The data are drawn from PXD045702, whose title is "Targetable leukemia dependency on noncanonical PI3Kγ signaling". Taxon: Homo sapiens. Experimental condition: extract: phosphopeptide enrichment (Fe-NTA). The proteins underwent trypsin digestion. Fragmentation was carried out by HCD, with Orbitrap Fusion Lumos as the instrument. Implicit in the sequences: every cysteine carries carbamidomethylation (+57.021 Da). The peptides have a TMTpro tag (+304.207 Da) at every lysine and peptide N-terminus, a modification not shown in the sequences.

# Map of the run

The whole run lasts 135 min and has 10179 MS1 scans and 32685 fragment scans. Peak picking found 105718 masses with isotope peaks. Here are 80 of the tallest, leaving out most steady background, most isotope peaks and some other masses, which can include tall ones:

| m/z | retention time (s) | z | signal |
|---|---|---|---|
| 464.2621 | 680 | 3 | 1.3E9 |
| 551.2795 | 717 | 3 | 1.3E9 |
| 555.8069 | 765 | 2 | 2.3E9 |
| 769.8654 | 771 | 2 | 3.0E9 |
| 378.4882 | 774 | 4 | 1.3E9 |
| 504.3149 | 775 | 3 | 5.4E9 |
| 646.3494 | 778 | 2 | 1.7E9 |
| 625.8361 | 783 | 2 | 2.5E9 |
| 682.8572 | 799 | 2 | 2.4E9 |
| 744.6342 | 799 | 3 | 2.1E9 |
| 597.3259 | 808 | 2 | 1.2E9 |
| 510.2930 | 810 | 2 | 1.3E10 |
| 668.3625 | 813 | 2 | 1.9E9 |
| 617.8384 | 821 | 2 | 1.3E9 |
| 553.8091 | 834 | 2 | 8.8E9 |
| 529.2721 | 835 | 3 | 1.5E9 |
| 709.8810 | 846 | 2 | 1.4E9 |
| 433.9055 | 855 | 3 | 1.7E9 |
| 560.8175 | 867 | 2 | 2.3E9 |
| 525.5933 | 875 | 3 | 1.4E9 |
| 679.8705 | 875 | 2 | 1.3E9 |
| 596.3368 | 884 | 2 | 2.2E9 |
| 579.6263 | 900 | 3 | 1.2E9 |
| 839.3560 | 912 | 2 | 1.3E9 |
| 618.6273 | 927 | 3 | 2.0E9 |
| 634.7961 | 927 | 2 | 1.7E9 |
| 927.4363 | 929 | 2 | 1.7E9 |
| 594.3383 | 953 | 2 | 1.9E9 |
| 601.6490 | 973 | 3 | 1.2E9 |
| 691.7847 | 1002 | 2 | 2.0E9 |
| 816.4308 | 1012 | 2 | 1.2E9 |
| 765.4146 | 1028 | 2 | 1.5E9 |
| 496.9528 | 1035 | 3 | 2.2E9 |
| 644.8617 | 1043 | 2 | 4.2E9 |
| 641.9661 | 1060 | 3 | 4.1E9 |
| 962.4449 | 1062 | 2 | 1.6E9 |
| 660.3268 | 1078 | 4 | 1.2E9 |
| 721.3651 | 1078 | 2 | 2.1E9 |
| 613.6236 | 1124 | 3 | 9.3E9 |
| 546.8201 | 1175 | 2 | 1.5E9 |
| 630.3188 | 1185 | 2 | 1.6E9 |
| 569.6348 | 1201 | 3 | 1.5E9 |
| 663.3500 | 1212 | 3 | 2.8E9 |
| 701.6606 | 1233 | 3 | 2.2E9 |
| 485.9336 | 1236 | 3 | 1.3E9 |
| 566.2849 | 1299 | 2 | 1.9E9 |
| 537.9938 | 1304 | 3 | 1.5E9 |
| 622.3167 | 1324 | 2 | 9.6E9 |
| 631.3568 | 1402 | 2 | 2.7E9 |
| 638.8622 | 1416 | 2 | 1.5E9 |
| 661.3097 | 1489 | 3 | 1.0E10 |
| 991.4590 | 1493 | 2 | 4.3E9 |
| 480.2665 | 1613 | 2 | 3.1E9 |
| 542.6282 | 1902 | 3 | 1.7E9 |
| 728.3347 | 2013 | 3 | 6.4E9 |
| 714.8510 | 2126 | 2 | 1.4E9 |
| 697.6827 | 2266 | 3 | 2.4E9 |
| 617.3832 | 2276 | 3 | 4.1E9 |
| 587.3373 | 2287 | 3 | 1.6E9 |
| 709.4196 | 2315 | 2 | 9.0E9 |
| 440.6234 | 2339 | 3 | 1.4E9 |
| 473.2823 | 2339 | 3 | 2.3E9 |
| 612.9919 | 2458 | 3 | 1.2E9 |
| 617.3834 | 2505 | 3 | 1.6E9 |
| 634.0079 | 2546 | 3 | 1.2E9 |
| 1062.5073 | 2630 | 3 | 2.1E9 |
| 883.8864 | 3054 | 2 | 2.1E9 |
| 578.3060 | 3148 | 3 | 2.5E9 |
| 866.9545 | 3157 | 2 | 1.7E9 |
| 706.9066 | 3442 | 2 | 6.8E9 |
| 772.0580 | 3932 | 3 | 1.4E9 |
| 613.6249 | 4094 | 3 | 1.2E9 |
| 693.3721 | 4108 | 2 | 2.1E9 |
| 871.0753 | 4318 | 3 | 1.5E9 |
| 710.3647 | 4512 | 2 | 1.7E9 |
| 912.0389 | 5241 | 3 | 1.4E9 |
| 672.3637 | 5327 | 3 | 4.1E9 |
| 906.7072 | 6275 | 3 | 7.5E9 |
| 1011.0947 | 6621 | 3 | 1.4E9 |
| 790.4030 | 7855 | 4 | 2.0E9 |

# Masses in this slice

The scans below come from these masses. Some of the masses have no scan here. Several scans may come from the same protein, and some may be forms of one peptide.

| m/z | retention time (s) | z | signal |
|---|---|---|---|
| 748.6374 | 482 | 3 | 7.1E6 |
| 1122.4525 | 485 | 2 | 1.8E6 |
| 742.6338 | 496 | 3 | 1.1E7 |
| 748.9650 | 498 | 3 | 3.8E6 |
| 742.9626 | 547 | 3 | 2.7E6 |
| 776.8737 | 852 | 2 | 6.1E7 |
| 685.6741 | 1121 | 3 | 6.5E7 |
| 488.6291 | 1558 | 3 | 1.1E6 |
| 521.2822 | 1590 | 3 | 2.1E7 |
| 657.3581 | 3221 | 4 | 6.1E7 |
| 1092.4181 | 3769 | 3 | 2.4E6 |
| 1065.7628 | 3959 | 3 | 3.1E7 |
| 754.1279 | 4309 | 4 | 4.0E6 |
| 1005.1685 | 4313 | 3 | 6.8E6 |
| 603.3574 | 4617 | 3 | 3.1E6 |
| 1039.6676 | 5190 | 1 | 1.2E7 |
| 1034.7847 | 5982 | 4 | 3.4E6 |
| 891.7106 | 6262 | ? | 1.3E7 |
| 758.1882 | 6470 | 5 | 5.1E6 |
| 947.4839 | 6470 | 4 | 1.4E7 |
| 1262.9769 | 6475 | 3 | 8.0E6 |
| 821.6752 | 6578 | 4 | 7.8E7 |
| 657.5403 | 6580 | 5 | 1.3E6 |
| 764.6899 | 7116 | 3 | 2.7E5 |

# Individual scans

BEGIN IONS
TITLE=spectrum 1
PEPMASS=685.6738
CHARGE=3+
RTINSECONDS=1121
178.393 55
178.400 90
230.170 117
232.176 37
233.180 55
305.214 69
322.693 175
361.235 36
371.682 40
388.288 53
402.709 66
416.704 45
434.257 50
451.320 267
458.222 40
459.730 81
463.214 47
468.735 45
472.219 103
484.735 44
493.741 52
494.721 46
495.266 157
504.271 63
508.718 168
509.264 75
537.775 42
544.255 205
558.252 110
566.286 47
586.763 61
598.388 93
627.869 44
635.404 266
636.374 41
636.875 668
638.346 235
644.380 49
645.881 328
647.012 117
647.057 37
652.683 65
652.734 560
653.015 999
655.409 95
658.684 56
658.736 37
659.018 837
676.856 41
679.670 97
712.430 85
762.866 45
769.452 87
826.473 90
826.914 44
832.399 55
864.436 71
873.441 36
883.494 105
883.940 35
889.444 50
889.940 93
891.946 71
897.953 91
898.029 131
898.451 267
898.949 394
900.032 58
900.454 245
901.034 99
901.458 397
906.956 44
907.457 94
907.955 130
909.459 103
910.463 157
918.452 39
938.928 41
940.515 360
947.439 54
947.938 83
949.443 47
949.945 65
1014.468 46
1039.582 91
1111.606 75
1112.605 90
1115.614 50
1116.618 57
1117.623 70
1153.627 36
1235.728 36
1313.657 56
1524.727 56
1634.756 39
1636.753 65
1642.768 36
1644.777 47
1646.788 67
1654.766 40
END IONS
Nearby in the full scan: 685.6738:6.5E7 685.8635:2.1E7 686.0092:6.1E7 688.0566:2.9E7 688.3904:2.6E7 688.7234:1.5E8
Labelled peaks: parent-H3PO4+++ 653.015; y8 940.515; y1 451.320; b3-H3PO4++ 322.693; b5++ 508.718; b6++ 558.252; y7 883.494; parent-H2O+++ 679.670; y3 655.409; y2 598.388; y9 1039.582; y6 826.473; y5 769.452; y4 712.430; b5-H3PO4++ 459.730; b6-H3PO4++ 509.264; cleaved tag 305.214; b4-H3PO4++ 402.709; b7++ 586.763; y11 1313.657; b3-H3PO4 644.380; b8-H3PO4++ 566.286; b7-H3PO4++ 537.775; b3++ 371.682; b5-H3PO4 918.452; y10 1153.627
Peptide candidates: {"RNS[+79.9663]CNVGGGGGGFK": 0.99}

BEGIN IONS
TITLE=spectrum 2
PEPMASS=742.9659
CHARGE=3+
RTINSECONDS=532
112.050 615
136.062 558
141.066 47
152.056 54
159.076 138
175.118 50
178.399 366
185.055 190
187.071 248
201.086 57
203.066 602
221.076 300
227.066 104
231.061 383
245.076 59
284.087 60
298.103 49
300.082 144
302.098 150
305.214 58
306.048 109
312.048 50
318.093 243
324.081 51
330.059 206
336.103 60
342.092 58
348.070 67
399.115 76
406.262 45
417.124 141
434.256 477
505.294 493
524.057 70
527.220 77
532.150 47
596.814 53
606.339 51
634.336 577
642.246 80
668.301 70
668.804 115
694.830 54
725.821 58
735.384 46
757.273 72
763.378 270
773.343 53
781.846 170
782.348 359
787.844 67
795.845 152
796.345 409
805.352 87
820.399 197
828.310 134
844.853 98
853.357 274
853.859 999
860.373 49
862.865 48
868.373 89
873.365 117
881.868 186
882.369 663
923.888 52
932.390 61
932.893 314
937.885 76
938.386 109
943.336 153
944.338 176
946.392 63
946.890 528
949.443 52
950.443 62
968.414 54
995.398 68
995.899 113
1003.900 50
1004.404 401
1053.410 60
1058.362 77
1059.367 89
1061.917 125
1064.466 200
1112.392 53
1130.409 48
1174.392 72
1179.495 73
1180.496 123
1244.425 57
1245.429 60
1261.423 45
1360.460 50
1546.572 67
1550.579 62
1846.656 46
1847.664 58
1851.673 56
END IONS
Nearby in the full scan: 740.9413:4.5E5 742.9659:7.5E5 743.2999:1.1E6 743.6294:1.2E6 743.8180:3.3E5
Labelled peaks: y2-H2O 203.066; b3 634.336; b2 505.294; b1 434.256; y2 221.076; b13++ 853.357; b4 763.378; y3-H2O 318.093; b7 1064.466; b5 820.399; b14++ 881.868; b12-H2O++ 795.845; int GED 302.098; int GEDD 417.124; b16-NH3++ 13C 995.899; b15-NH3++ 13C 938.386; b15-NH3++ 937.885; int N[-17.0265]GED 399.115; b8 1179.495; b9++ 668.301; b16-NH3++ 995.398; b15++ 946.392; b6 13C 950.443; y3 336.103; int N[-17.0265]GE 284.087; b10++ 725.821; cleaved tag 305.214; b6 949.443; a3 606.339; b16++ 1003.900; a4 735.384; a1 406.262
Peptide candidates: {"EAEEGEDDRDSAN[-17.0265]GEDDS": 0.30}

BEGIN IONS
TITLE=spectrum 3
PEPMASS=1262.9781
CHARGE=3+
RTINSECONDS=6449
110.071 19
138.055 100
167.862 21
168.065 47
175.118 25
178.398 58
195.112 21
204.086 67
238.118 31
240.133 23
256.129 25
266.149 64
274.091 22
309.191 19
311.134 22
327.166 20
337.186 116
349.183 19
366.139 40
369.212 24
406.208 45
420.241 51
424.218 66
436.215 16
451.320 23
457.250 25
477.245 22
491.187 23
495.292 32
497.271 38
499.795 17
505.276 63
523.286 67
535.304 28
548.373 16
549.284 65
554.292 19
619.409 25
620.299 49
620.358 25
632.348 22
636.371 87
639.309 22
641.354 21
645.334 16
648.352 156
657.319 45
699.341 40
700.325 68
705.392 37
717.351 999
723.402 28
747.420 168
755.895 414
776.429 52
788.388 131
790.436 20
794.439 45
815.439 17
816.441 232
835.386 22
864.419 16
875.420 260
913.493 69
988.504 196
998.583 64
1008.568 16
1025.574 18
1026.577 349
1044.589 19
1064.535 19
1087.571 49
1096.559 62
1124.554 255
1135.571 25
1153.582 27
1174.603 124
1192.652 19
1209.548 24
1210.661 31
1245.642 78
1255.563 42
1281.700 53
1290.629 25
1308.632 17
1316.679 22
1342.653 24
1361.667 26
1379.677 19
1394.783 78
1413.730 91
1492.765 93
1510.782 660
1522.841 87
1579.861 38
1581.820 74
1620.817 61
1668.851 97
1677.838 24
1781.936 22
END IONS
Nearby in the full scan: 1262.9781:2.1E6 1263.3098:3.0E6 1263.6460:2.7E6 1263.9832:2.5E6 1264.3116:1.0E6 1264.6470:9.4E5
Labelled peaks: y7 717.351; y16 1510.782; y16++ 755.895; b7-H3PO4 1026.577; y9 875.420; b7 1124.554; b5-H3PO4 816.441; y10 988.504; b4 747.420; b3 648.352; y8 788.388; y12 1174.603; int APPA 337.186; y18 1668.851; b11 1492.765; y15 1413.730; b12-H3PO4 1522.841; y13 1245.642; b11-H3PO4 1394.783; y17 1581.820; b6-H3PO4 913.493; y7-NH3 700.325; int PPAASV 523.286; int PPAAS 424.218; b2 549.284; int APP 266.149; a7 1096.559; b12 1620.817; b10-H3PO4 1281.700; b1 420.241; y11 1087.571; y6 620.299; int VVS[+79.9663] 366.139; y7-H2O 699.341; b13-H3PO4 1579.861; int PSALQ 497.271; int PSA-H2O 238.118; b9-H3PO4 1210.661; b10-H2O 1361.667; a3 620.358; int PSA 256.129; y1 175.118; b9-H2O 1290.629; b13 1677.838; int LPSA 369.212; int PAA 240.133; y14 1316.679; y19 1781.936; int PP 195.112; int PAAS 327.166; int PSALQG 554.292; y3 349.183; b10 1379.677; b9 1308.632; y4 436.215
Peptide candidates: {"DEVVS[+79.9663]PLPSALQGPSGSLSAPPAASVISAPPSSSSR": 0.99}

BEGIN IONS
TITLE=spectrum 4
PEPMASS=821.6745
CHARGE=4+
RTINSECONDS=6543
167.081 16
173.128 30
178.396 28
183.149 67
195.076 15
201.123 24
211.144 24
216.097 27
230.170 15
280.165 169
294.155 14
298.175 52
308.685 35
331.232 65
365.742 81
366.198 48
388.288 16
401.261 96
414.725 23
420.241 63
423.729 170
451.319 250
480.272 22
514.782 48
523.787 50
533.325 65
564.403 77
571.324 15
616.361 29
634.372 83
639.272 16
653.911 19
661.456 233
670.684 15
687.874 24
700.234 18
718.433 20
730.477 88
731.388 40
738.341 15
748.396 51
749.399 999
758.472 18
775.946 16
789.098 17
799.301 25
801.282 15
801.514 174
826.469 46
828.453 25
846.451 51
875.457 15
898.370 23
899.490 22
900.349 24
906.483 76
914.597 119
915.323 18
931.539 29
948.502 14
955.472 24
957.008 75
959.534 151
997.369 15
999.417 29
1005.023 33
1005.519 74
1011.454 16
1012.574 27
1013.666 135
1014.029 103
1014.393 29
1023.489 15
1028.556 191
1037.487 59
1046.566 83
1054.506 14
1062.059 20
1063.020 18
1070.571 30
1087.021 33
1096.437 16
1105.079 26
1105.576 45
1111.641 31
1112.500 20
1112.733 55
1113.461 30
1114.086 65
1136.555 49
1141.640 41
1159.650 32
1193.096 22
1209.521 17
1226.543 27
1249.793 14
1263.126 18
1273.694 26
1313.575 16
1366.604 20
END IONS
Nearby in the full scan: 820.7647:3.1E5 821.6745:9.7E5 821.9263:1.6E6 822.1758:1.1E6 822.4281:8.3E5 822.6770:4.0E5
Labelled peaks: b4 749.399; y1 451.319; y3 661.456; b7-H2O 1028.556; y5-H3PO4 801.514; int PLS-H2O 280.165; b6 959.534; y7-H3PO4 1013.666; y6-H3PO4 914.597; y16-H3PO4++ 1014.029; y5-H3PO4++ 401.261; y4-H3PO4 730.477; b3 634.372; b7 1046.566; y4-H3PO4++ 365.742; y2 564.403; y14-H3PO4++ 906.483; y15-H3PO4++ 957.008; int PL-CO 183.149; y18-H3PO4++ 1114.086; y3++ 331.232; b2 533.325; b1 420.241; b16++ 1037.487; y8-H3PO4 1112.733; int PLS 298.175; b5 846.451; b18++ 1136.555; y13-H3PO4++ 826.469; b8-H2O 1141.640; b4-H2O 731.388; b17++ 1087.021; b8 1159.650; y7 1111.641; int LS-CO 173.128; y17-H3PO4++ 1070.571; b3-H2O 616.361; a6 931.539; int NT 216.097; y6 1012.574; b9 1273.694; y4 828.453; int LS 201.123; int PL 211.144; y14++ 955.472; y5 899.490; b19++ 1193.096; y11-H3PO4++ 718.433; y10-H3PO4++ 653.911; b21-H3PO4++ 1263.126; y16++ 1063.020; y12-H3PO4++ 775.946; y13++ 875.457; y9-H3PO4 1249.793; y16-NH3++ 1054.506; int GHV 294.155
Peptide candidates: {"DITDPLSLNTCTDEGHVVLAS[+79.9663]PLK": 0.99}

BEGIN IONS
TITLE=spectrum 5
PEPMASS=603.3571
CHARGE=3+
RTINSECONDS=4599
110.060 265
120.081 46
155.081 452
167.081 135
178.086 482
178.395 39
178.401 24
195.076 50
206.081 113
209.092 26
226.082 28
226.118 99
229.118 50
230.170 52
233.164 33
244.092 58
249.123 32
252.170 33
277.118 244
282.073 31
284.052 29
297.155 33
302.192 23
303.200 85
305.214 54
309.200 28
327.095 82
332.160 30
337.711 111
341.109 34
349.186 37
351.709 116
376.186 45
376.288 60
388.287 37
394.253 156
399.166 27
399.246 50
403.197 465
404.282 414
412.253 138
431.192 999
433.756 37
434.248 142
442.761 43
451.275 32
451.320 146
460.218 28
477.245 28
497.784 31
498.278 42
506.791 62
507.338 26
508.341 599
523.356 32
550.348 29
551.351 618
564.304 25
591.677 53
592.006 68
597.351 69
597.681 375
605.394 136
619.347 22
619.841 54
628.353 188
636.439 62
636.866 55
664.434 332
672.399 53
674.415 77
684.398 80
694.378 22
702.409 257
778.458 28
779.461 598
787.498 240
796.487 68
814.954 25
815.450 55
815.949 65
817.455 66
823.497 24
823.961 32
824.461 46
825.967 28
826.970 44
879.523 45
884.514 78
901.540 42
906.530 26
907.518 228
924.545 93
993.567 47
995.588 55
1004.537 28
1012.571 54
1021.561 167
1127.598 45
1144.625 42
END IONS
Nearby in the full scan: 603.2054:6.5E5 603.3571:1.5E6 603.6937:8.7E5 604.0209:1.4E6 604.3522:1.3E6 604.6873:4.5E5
Labelled peaks: b2 551.351; y2 508.341; b4 779.461; int PG 155.081; b1 404.282; parent-NH3+++ 597.681; b3 664.434; y5 787.498; b5 907.518; b6 1021.561; y5++ 394.253; y1 451.320; y3 605.394; int S[-18.0106]P 167.081; y4++ 337.711; y3++ 303.200; y6-NH3 884.514; y4 674.415; parent-H2O+++ 597.351; a3 636.439; y7-NH3++ 506.791; a1 376.288; int DQ 244.092; cleaved tag 305.214; y7-NH3 1012.571; int ID 229.118; a6 993.567; immonium F 120.081; a5 879.523; y8-NH3 1127.598; int FID 376.186; y6-NH3++ 442.761; y6 901.540; y8 1144.625; int NLS[-18.0106] 297.155; y6++ 451.275; a2 523.356; b6-NH3 1004.537; y8-NH3++ 564.304; y10-NH3++ 694.378
Peptide candidates: {"VFIDQNLS[-18.0106]PGK": 0.90}

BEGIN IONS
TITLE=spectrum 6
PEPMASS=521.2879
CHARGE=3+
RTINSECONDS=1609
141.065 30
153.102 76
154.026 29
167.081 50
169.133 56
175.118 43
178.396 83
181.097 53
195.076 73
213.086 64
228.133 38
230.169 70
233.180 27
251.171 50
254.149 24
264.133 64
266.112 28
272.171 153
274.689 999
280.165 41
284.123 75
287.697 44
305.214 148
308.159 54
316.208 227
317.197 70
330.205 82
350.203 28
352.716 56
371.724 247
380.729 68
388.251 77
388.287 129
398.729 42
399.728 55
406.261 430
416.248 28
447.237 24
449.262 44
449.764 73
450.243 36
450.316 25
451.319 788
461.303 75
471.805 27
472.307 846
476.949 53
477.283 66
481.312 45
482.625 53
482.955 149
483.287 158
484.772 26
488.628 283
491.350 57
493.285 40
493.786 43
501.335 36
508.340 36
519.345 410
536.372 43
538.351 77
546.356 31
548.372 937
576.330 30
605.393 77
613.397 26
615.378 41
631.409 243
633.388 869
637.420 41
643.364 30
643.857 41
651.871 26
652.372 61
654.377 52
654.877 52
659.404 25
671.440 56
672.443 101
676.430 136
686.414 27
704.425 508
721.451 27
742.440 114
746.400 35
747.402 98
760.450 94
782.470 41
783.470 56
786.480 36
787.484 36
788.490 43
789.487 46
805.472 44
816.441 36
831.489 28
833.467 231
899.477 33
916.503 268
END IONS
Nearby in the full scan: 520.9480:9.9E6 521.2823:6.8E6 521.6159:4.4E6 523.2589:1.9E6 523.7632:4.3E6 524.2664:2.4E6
Labelled peaks: y2++ 274.689; y2 548.372; b3 633.388; y1 451.319; b4 704.425; b1 406.261; b2 519.345; parent-H3PO4+++ 488.628; b6-H3PO4 916.503; y3-H3PO4 631.409; b5 833.467; y3-H3PO4++ 316.208; cleaved tag 305.214; a4 676.430; y4-H3PO4 760.450; a3 605.393; y4-H3PO4++ 380.729; a2 491.350; a5 805.472; b3-H2O 615.378; int LN 228.133; b5-NH3 816.441; b2-H2O 501.335; y5-H3PO4++ 416.248; y5-H3PO4 831.489; b4-H2O 686.414
Peptide candidates: {"TLNAET[+79.9663]PK": 0.99}

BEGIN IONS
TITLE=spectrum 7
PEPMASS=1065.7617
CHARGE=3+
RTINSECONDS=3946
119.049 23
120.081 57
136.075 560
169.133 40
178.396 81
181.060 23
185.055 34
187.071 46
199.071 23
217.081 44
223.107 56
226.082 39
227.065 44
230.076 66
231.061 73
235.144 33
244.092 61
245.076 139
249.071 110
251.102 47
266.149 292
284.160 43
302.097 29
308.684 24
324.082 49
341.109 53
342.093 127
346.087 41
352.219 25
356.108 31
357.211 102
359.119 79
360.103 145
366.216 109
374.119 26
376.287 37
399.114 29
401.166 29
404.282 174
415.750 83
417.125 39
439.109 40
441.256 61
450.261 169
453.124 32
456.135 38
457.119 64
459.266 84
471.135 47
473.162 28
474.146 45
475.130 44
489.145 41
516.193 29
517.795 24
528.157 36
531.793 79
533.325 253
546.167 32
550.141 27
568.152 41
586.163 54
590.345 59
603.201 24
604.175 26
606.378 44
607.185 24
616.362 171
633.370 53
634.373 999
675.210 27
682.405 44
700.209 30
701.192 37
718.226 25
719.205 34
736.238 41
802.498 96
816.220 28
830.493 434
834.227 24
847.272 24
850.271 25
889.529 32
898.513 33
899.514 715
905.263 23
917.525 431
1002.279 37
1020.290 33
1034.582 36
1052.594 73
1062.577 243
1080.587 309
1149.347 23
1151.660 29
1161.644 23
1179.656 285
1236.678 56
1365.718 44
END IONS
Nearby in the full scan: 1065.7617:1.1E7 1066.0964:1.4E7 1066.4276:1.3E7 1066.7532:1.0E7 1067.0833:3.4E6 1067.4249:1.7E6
Labelled peaks: b3 634.373; b6-H2O 899.514; immonium Y 136.075; b5 830.493; b6 917.525; b7 1080.587; int PVS-H2O 266.149; b8 1179.656; b2 533.325; b7-H2O 1062.577; b1 404.282; b3-H2O 616.362; y3-H2O 360.103; int ED 245.076; y2 249.071; a5 802.498; int END 359.119; y2-H2O 231.061; a7 1052.594; int ND 230.076; int NE 244.092; immonium F 120.081; b9 1236.678; int SY-CO 223.107; int END-H2O 341.109; int SY 251.102; int GE 187.071; int NDED 474.146; b10 1365.718; int ED-H2O 227.065; y4-H2O 475.130; int ED-CO 217.081; a3 606.378; int PVS 284.160; int DDD 346.087; int EDDE 489.145; int NE-H2O 226.082; int GEDD 417.125; a1 376.287; y6-NH3 719.205; a6 889.529; int DEE-H2O 356.108; int VGED 401.166; int GED 302.097; a8 1151.660; int NEND 473.162; int DEE 374.119; y7 850.271; y5 607.185; b8-H2O 1161.644
Peptide candidates: {"VETPVSYVGEDDEEDDDFNENDEDD": 0.99}

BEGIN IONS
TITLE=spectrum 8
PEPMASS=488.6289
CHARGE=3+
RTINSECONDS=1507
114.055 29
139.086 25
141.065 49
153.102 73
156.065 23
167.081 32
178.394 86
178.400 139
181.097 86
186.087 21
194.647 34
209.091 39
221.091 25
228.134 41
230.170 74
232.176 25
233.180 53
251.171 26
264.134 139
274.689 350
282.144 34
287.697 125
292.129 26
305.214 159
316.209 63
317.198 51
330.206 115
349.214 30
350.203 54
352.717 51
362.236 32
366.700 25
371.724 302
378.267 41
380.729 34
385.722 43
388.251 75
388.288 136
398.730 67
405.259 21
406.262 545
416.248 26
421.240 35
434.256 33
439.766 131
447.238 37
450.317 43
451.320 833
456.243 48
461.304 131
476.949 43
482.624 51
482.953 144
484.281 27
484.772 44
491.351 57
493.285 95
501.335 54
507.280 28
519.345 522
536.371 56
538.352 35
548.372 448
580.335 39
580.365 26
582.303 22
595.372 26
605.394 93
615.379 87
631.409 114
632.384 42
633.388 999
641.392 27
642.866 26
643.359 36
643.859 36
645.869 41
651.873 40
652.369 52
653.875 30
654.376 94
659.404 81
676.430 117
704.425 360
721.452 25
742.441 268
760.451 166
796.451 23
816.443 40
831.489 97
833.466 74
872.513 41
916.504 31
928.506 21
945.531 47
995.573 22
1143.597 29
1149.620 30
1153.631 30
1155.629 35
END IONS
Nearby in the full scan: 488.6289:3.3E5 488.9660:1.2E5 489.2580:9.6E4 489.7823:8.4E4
Against scan 6, this peptide measures about 97.98 Da lighter. Recurring here: that scan's b1, b2, b3, b4, b5, y1, y2 and y2++.
Labelled peaks: b3 633.388; y1 451.320; b1 406.262; b2 519.345; y2 548.372; b4 704.425; y2++ 274.689; y4-H2O++ 371.724; y4-H2O 742.441; y4 760.451; cleaved tag 305.214; parent-NH3+++ 482.953; a4 676.430; y3 631.409; y5 831.489; a3 605.394; b3-H2O 615.379; int T[-18.0106]P 181.097; b5 833.466; int T[-18.0106]P-CO 153.102; y3++ 316.209; a2 491.351; b2-H2O 501.335; parent-H2O+++ 482.624; y6 945.531; a1 378.267; int LN 228.134; b5-NH3 816.443; y4++ 380.729; b6 916.504; y5++ 416.248; int NA 186.087; y6-NH3 928.506
Peptide candidates: {"TLNAET[-18.0106]PK": 0.90}

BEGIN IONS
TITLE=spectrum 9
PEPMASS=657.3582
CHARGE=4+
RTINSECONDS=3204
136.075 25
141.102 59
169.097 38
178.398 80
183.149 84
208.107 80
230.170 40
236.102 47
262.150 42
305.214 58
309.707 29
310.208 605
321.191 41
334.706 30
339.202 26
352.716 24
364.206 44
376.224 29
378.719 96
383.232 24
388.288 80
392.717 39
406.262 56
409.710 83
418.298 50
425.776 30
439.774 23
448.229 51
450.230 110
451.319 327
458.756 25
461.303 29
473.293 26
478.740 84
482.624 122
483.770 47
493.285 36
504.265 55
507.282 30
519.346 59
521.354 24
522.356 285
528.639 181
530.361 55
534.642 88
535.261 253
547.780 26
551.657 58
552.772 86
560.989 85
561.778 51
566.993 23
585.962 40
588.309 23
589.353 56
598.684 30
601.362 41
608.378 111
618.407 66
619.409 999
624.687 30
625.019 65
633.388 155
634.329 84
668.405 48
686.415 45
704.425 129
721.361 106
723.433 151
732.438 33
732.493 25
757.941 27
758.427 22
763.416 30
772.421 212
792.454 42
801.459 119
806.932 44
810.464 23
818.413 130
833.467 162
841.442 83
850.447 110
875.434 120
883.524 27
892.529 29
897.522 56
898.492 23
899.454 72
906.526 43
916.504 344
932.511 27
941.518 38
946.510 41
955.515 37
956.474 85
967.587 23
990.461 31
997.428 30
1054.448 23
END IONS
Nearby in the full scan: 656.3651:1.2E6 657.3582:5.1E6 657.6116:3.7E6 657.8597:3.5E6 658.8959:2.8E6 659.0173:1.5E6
Relative to scan 6, this peptide measures about 1064.56 Da heavier. The peaks in common include that scan's b1, b2, b3, b4, b5 and y1.
Labelled peaks: y3 619.409; y3++ 310.208; b6-H3PO4 916.504; y1 451.319; y2 522.356; b8++ 772.421; b5 833.467; b3 633.388; b8-H3PO4++ 723.433; b4 704.425; b10-H3PO4++ 850.447; int PA-CO 141.102; b2 519.346; cleaved tag 305.214; b1 406.262; int PK 530.361; b4-H2O 686.415; b9-H2O++ 806.932; int PA 169.097; b12-H3PO4++ 955.515; b8-H2O++ 763.416; y4 732.493
Peptide candidates: {"TLNAET[+79.9663]PKSS[+79.9663]PLPAK": 0.60, "TLNAET[+79.9663]PKS[+79.9663]SPLPAK": 0.40}

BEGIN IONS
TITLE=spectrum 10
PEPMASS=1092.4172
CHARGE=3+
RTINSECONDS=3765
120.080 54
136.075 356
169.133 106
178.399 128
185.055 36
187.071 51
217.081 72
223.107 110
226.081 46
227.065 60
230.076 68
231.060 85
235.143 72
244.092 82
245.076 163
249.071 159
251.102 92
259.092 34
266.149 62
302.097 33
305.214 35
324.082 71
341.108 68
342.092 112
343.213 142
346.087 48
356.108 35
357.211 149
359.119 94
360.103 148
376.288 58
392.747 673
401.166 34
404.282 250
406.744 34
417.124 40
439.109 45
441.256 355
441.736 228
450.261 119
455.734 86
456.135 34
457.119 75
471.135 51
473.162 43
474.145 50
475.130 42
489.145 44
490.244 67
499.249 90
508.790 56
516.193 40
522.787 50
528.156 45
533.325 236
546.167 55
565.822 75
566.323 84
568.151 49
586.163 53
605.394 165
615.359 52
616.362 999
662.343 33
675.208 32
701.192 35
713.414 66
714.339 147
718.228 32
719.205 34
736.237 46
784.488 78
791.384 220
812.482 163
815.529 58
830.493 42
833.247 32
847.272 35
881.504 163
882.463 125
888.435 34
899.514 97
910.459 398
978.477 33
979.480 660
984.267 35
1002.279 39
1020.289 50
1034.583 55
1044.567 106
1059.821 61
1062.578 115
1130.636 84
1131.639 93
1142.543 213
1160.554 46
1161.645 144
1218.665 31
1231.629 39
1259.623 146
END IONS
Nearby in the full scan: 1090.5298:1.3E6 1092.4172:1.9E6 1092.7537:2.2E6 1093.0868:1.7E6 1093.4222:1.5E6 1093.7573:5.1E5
Relative to scan 7, the neutral mass is about 79.97 Da heavier. Shared peaks include scan 7's b1, b2 and y2. Shifted by that mass: scan 7's b3 to 714.339, b5 to 910.459, b7 to 1160.554, b8 to 1259.623.
Labelled peaks: b3-H3PO4 616.362; b6-H2O 979.480; b5 910.459; immonium Y 136.075; b1 404.282; b2 533.325; b7-H2O 1142.543; int ED 245.076; b5-H3PO4 812.482; y2 249.071; y3-H2O 360.103; b3 714.339; b8 1259.623; b8-H3PO4 1161.645; a5 882.463; b7-H3PO4 1062.578; int SY-CO 223.107; b6-H3PO4 899.514; int END 359.119; int SY 251.102; y2-H2O 231.060; int NE 244.092; int ED-CO 217.081; int END-H2O 341.108; int ND 230.076; b4-H3PO4 713.414; int ED-H2O 227.065; a1 376.288; immonium F 120.080; int GE 187.071; int NDED 474.145; int DDD 346.087; b7 1160.554; int NE-H2O 226.081; int EDDE 489.145; int NEND 473.162; y4-H2O 475.130; int GEDD 417.124; a8 1231.629; cleaved tag 305.214; int EE 259.092; y6-NH3 719.205; int VGED 401.166; int GED 302.097; y7-NH3 833.247; b9-H3PO4 1218.665
Peptide candidates: {"VET[+79.9663]PVSYVGEDDEEDDDFNENDEDD": 0.90}

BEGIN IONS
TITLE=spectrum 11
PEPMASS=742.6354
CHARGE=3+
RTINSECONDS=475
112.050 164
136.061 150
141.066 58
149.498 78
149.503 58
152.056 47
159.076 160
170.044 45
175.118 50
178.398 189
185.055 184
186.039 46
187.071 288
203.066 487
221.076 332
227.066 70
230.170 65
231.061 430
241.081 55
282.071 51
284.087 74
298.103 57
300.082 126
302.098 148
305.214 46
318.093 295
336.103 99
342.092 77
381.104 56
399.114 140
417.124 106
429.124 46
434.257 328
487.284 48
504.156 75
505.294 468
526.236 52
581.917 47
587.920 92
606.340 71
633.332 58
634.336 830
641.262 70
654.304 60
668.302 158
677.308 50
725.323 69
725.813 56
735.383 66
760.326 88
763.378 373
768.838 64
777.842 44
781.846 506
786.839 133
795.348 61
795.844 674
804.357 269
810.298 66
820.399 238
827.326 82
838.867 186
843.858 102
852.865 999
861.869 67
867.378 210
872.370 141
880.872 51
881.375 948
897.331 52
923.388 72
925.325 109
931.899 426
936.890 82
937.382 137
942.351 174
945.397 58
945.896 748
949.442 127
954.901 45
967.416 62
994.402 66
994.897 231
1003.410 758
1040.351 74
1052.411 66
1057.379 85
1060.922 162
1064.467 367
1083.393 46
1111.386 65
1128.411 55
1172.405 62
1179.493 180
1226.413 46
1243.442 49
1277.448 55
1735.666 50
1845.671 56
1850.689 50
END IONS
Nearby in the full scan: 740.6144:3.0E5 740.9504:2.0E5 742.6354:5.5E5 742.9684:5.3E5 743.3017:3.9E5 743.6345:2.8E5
Labelled peaks: b13++ 852.865; b14++ 881.375; b3 634.336; b16++ 1003.410; b15++ 945.896; b12++ 795.844; y2-H2O 203.066; b2 505.294; int DD 231.061; b4 763.378; b7 1064.467; y2 221.076; b1 434.257; y3-H2O 318.093; int EG 187.071; b5 820.399; b16-NH3++ 994.897; int DS[-18.0106] 185.055; b8 1179.493; b17++ 1060.922; int EG-CO 159.076; b9++ 668.302; int GED 302.098; b14-H2O++ 872.370; b15-NH3++ 937.382; b12-H2O++ 786.839; b6 949.442; int GEDD 417.124; b13-H2O++ 843.858; y3 336.103; b11++ 760.326; b15-H2O++ 936.890; y5-H2O 504.156; int GED-H2O 284.087; a3 606.340; a4 735.383; b17-NH3++ 1052.411; b16-H2O++ 994.402; int S[-18.0106]A 141.066; b10++ 725.813; y12 1277.448; b2-H2O 487.284; cleaved tag 305.214
Peptide candidates: {"EAEEGEDDRDS[-18.0106]ANGEDDS": 0.90}

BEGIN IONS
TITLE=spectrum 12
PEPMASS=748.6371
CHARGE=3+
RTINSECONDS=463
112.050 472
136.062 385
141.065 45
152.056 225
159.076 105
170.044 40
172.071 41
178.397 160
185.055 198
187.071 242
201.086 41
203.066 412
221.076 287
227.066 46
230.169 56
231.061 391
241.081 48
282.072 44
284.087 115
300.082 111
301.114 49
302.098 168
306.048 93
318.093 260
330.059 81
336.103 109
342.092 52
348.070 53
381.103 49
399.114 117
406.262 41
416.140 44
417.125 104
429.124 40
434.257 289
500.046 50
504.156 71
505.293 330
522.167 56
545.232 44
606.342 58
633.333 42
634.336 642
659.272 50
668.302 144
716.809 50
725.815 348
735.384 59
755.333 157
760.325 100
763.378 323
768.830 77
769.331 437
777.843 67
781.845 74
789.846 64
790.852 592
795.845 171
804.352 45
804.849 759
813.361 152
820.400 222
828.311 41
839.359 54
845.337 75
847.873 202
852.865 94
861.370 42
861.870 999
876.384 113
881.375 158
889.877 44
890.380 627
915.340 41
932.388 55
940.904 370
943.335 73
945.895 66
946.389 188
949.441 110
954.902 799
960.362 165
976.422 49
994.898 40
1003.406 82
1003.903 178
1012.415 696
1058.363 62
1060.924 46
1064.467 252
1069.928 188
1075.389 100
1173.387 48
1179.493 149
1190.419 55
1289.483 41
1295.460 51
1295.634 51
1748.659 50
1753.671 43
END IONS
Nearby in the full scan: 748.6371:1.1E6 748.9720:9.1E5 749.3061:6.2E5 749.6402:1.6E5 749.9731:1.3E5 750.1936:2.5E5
Compared with scan 11, this peptide measures about 18.01 Da heavier. The peaks in common include scan 11's b5, b6, b7, b8, b9++, b10++, y2 and y3. Shifted by that mass, divided by the ion's charge: scan 11's b11++ to 769.331, b12++ to 804.849, b13++ to 861.870, b14++ to 890.380, b15++ to 954.902.
Labelled peaks: b13++ 861.870; b15++ 954.902; b12++ 804.849; b16++ 1012.415; b3 634.336; b14++ 890.380; b11++ 769.331; y2-H2O 203.066; int DD 231.061; b10++ 725.815; b2 505.293; b4 763.378; b1 434.257; y2 221.076; y3-H2O 318.093; b7 1064.467; int EG 187.071; b5 820.400; b17++ 1069.928; b15-NH3++ 946.389; b16-NH3++ 1003.903; b12-H2O++ 795.845; int GED 302.098; b14-H2O++ 881.375; b8 1179.493; b9++ 668.302; int GED-H2O 284.087; b6 949.441; y3 336.103; int SA 159.076; int GEDD 417.125; b11-H2O++ 760.325; b13-H2O++ 852.865; b16-H2O++ 1003.406; y5-H2O 504.156; b15-H2O++ 945.895; a4 735.384; a3 606.342; y5 522.167; y12 1295.460; b10-H2O++ 716.809; int NGE 301.114; b17-H2O++ 1060.924; int SA-H2O 141.065; int NGED 416.140; a1 406.262; int NG 172.071; int AE 201.086
Peptide candidates: {"EAEEGEDDRDSANGEDDS": 0.99}

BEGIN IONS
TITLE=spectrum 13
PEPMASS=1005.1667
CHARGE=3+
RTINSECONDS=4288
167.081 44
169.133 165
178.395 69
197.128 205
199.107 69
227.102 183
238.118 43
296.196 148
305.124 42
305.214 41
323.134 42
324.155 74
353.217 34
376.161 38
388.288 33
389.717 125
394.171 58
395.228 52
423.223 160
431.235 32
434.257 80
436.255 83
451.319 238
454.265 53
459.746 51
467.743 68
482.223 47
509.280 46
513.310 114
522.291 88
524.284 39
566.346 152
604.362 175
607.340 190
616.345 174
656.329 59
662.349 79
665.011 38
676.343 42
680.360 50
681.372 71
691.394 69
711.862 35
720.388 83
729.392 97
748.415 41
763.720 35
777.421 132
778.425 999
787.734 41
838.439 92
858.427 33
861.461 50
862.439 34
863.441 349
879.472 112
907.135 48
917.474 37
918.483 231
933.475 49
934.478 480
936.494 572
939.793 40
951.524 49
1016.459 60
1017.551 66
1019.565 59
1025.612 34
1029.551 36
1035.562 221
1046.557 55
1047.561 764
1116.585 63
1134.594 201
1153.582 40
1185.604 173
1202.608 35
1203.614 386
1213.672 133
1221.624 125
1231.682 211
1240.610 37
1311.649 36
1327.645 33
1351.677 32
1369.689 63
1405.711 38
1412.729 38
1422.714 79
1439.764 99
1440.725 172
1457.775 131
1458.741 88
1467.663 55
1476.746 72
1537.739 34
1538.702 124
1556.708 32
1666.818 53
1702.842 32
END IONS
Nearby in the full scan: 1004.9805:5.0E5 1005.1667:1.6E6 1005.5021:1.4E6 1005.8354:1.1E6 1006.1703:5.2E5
Labelled peaks: y4 778.425; b8 1047.561; b7 934.478; b10-H2O 1203.614; b6 863.441; y1 451.319; y6-H3PO4 918.483; int PV 197.128; b9 1134.594; y9-H3PO4++ 607.340; int PE 227.102; b3 604.362; int PV-CO 169.133; int PEPV 423.223; y2 566.346; int PVV 296.196; y9-H3PO4 1213.672; b10 1221.624; y4++ 389.717; y11-H3PO4 1439.764; b13-H2O 1458.741; int PEPVV 522.291; y11-H3PO4++ 720.388; b1 434.257; int PEP 324.155; b13 1476.746; y3 681.372; int PE-CO 199.107; b4 691.394; y7-H3PO4 1017.551; b9-H2O 1116.585; y6 1016.459; a8 1019.565; y9++ 656.329; y6-H3PO4++ 459.746; y5-H3PO4 861.461; int PSAPE 482.223; y7-H3PO4++ 509.280; cleaved tag 305.214; b5 748.415; b12 1405.711; b8-H2O 1029.551; y9 1311.649; y11 1537.739; int PVVG 353.217; y5-H3PO4++ 431.235; b15 1702.842
Peptide candidates: {"EGLSGDALSSPSAPEPVVGT[+79.9663]PDDK": 0.95}

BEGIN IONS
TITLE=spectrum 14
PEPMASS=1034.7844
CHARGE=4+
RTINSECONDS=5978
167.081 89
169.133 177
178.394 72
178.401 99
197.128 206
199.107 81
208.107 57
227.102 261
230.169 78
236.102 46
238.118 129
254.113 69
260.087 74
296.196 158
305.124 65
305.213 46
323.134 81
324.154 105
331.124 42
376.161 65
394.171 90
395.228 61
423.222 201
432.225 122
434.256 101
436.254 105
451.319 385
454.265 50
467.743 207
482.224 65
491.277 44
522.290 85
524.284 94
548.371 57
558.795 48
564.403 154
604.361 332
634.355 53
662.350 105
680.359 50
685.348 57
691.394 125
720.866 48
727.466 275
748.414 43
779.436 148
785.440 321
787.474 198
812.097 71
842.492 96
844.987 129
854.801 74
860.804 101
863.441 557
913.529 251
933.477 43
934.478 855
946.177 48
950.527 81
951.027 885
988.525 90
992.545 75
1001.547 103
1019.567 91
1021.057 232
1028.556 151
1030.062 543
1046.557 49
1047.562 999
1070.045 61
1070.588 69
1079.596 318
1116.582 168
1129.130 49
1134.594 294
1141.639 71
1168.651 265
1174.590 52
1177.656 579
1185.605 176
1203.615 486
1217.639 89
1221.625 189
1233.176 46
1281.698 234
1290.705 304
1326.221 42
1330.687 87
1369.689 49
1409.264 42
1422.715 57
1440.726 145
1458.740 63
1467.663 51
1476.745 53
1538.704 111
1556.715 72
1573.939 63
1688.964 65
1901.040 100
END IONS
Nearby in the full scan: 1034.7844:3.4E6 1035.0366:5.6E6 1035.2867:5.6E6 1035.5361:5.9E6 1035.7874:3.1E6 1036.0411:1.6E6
Compared with scan 13, the neutral mass is about 1122.63 Da heavier. Shared peaks include that scan's b5, b6, b7, b8, b9, b10, b13 and y1. Moved by the same mass, divided by the ion's charge: that scan's y2 to 1688.964 (y9 here), y4 to 1901.040 (y11 here), y4++ to 951.027 (y11++ here), y9++ to 1217.639 (y16++ here).
Labelled peaks: b8 1047.562; y11++ 951.027; b7 934.478; b6 863.441; b10-H2O 1203.615; y1 451.319; b3 604.361; b9 1134.594; y3 727.466; y16-H3PO4++ 1168.651; int PE 227.102; y5 913.529; y18-H3PO4++ 1281.698; y13-H3PO4++ 1021.057; int PV 197.128; int PEPV 423.222; y8++ 787.474; b10 1221.625; int PV-CO 169.133; b9-H2O 1116.582; int PVV 296.196; y2 564.403; y6 1028.556; y9++ 844.987; b4 691.394; int PEP 324.154; b1 434.256; y11 1901.040; y4 842.492; a8 1019.567; int PDDKLD 988.525; y16++ 1217.639; y18++ 1330.687; int PEPVV 522.290; int PE-CO 199.107; y12-H3PO4++ 992.545; int SGD 260.087; y7 1141.639; y16+++ 812.097; y14-H3PO4++ 1070.588; y9 1688.964; int PSAPE 482.224; y8 1573.939; b13-H2O 1458.740; y13++ 1070.045; y11+++ 634.355; b13 1476.745; y17-H3PO4++ 1233.176; cleaved tag 305.213; b2 491.277; b5 748.414; y21-H3PO4++ 1409.264; int SGDA 331.124
Peptide candidates: {"EGLSGDALSSPSAPEPVVGT[+79.9663]PDDKLDADYIK": 0.80, "EGLSGDALSSPS[+79.9663]APEPVVGTPDDKLDADYIK": 0.15}

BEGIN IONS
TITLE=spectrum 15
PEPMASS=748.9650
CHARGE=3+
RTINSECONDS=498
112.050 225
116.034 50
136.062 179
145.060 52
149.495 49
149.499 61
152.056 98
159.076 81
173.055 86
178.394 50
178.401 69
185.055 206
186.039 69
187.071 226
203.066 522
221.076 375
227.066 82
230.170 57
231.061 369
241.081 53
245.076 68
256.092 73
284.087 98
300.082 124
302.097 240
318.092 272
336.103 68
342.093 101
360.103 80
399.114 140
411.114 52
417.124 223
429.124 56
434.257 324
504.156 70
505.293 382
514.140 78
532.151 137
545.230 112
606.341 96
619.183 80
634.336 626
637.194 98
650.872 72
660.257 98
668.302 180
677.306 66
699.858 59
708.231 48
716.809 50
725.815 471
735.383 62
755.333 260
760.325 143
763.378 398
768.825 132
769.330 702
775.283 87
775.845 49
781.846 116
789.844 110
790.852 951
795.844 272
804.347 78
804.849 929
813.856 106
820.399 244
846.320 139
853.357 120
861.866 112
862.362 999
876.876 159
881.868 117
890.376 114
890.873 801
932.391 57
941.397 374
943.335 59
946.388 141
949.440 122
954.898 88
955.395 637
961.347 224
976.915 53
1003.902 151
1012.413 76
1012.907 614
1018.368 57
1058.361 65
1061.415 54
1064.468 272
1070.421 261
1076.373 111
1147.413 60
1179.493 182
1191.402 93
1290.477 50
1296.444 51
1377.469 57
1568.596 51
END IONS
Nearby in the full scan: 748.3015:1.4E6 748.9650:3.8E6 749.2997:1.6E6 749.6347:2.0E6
Against scan 12, the neutral mass is about 0.98 Da heavier. The peaks in common include scan 12's b7, b8, b9++, b10++, b11++, b12++, y2 and y3. Shifted by that mass, divided by the ion's charge: that scan's b13++ to 862.362, b14++ to 890.873, b15++ to 955.395, b16++ to 1012.907, b17++ to 1070.421.
Labelled peaks: b13++ 862.362; b12++ 804.849; b14++ 890.873; b11++ 769.330; b15++ 955.395; b3 634.336; b16++ 1012.907; y2-H2O 203.066; b10++ 725.815; b4 763.378; b2 505.293; y2 221.076; int DD 231.061; b1 434.257; y3-H2O 318.092; b7 1064.468; b12-H2O++ 795.844; b17++ 1070.421; b5 820.399; int GED 302.097; int EG 187.071; int GEDD 417.124; b8 1179.493; b9++ 668.302; b16-H2O++ 1003.902; b11-H2O++ 760.325; b15-H2O++ 946.388; b6 949.440; b13-H2O++ 853.357; b14-H2O++ 881.868; int EDD-H2O 342.093; y6 637.194; int GED-H2O 284.087; a3 606.341; int N[+0.9840]G 173.055; int ED-H2O 227.066; int SA 159.076; int EDD 360.103; y6-H2O 619.183; y5-H2O 504.156; int ED 245.076; y3 336.103; a4 735.383; b17-H2O++ 1061.415; int N[+0.9840]G-CO 145.060; y12 1296.444; b10-H2O++ 716.809; y7 708.231
Peptide candidates: {"EAEEGEDDRDSAN[+0.9840]GEDDS": 0.99}

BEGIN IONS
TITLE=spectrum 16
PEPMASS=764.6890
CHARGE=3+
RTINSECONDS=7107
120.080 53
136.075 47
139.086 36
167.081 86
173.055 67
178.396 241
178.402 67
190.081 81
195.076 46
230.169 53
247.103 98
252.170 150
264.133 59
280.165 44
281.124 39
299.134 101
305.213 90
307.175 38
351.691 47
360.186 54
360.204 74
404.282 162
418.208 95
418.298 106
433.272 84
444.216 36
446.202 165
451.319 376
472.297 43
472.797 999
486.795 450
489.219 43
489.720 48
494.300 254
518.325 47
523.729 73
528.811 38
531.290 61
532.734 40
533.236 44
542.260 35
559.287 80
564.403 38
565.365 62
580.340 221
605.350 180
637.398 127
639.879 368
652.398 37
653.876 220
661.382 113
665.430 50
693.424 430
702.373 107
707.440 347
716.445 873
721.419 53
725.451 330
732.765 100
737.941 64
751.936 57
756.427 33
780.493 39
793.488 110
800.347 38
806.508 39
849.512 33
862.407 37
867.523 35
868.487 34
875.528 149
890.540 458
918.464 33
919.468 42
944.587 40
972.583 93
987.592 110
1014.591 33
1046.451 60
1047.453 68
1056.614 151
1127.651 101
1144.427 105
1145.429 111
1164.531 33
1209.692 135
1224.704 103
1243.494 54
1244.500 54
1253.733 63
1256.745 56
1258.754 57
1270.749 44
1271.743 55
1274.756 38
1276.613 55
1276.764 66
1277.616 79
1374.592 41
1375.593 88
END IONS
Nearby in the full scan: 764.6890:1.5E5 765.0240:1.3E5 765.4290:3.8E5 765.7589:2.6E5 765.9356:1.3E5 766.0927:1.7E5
Labelled peaks: b1 404.282; b7-H2O 13C 1145.429; b4-H3PO4 702.373; b7-H2O 1144.427; y3 247.103; cleaved tag 305.213; y2 190.081; b9-H3PO4 13C 1277.616; y2-NH3 173.055; b9-H3PO4 1276.613; y4 360.186; b8-H2O 13C 1244.500; b8-H2O 1243.494; immonium F 120.080; b2 518.325; b9 1374.592; b4 800.347; b5-H3PO4 862.407; y9 918.464
Peptide candidates: {"VNS[+79.9663]DCDSVLPSNFLLGGN": 0.65}

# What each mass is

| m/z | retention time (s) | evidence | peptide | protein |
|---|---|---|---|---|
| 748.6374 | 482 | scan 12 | EAEEGEDDRDSANGEDDS | HNRNPC |
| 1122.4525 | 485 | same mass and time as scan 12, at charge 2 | EAEEGEDDRDSANGEDDS | HNRNPC |
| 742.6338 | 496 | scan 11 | EAEEGEDDRDS[-18.0106]ANGEDDS | HNRNPC |
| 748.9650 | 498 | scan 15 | EAEEGEDDRDSAN[+0.9840]GEDDS | HNRNPC |
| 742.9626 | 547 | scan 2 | EAEEGEDDRDSAN[-17.0265]GEDDS (only a guess) | HNRNPC, if the peptide is right |
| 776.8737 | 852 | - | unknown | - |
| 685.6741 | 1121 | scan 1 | RNS[+79.9663]CNVGGGGGGFK | MEPCE |
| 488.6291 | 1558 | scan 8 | TLNAET[-18.0106]PK | MEPCE |
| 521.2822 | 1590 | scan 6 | TLNAET[+79.9663]PK | MEPCE |
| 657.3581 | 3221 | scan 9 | TLNAET[+79.9663]PKSS[+79.9663]PLPAK (site uncertain) | MEPCE |
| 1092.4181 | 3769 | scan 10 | VET[+79.9663]PVSYVGEDDEEDDDFNENDEDD | TFDP1 |
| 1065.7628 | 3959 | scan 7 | VETPVSYVGEDDEEDDDFNENDEDD | TFDP1 |
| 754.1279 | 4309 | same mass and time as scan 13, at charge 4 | EGLSGDALSSPSAPEPVVGT[+79.9663]PDDK | SEC14L1 |
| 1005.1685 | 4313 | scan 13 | EGLSGDALSSPSAPEPVVGT[+79.9663]PDDK | SEC14L1 |
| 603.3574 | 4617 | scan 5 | VFIDQNLS[-18.0106]PGK | TFDP1 |
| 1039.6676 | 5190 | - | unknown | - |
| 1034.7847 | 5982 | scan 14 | EGLSGDALSSPSAPEPVVGT[+79.9663]PDDKLDADYIK (site uncertain) | SEC14L1 |
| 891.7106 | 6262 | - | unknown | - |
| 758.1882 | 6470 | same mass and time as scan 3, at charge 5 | DEVVS[+79.9663]PLPSALQGPSGSLSAPPAASVISAPPSSSSR | MEPCE |
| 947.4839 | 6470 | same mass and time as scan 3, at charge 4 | DEVVS[+79.9663]PLPSALQGPSGSLSAPPAASVISAPPSSSSR | MEPCE |
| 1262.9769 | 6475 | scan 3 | DEVVS[+79.9663]PLPSALQGPSGSLSAPPAASVISAPPSSSSR | MEPCE |
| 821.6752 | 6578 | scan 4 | DITDPLSLNTCTDEGHVVLAS[+79.9663]PLK | MEPCE |
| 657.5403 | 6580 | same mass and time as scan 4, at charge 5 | DITDPLSLNTCTDEGHVVLAS[+79.9663]PLK | MEPCE |
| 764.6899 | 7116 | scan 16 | VNS[+79.9663]DCDSVLPSNFLLGGN (uncertain) | MEPCE, if the peptide is right |

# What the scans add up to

- Scans 1, 3, 4, 6, 8 and 9: 5 peptides of 7SK snRNA methylphosphate capping enzyme (MEPCE, Q7L2J0). These scans cover residues 150-163, 208-222, 234-257 and 326-361 of its 689 residues. Scan 16 may belong here too.
- Scans 5, 7 and 10: 2 peptides of Transcription factor Dp-1 (TFDP1, Q14186). These scans cover residues 16-26 and 386-410 of its 410 residues.
- Scans 13 and 14: 2 peptides of SEC14-like protein 1 (SEC14L1, Q92503). These scans cover residues 215-245 of its 715 residues.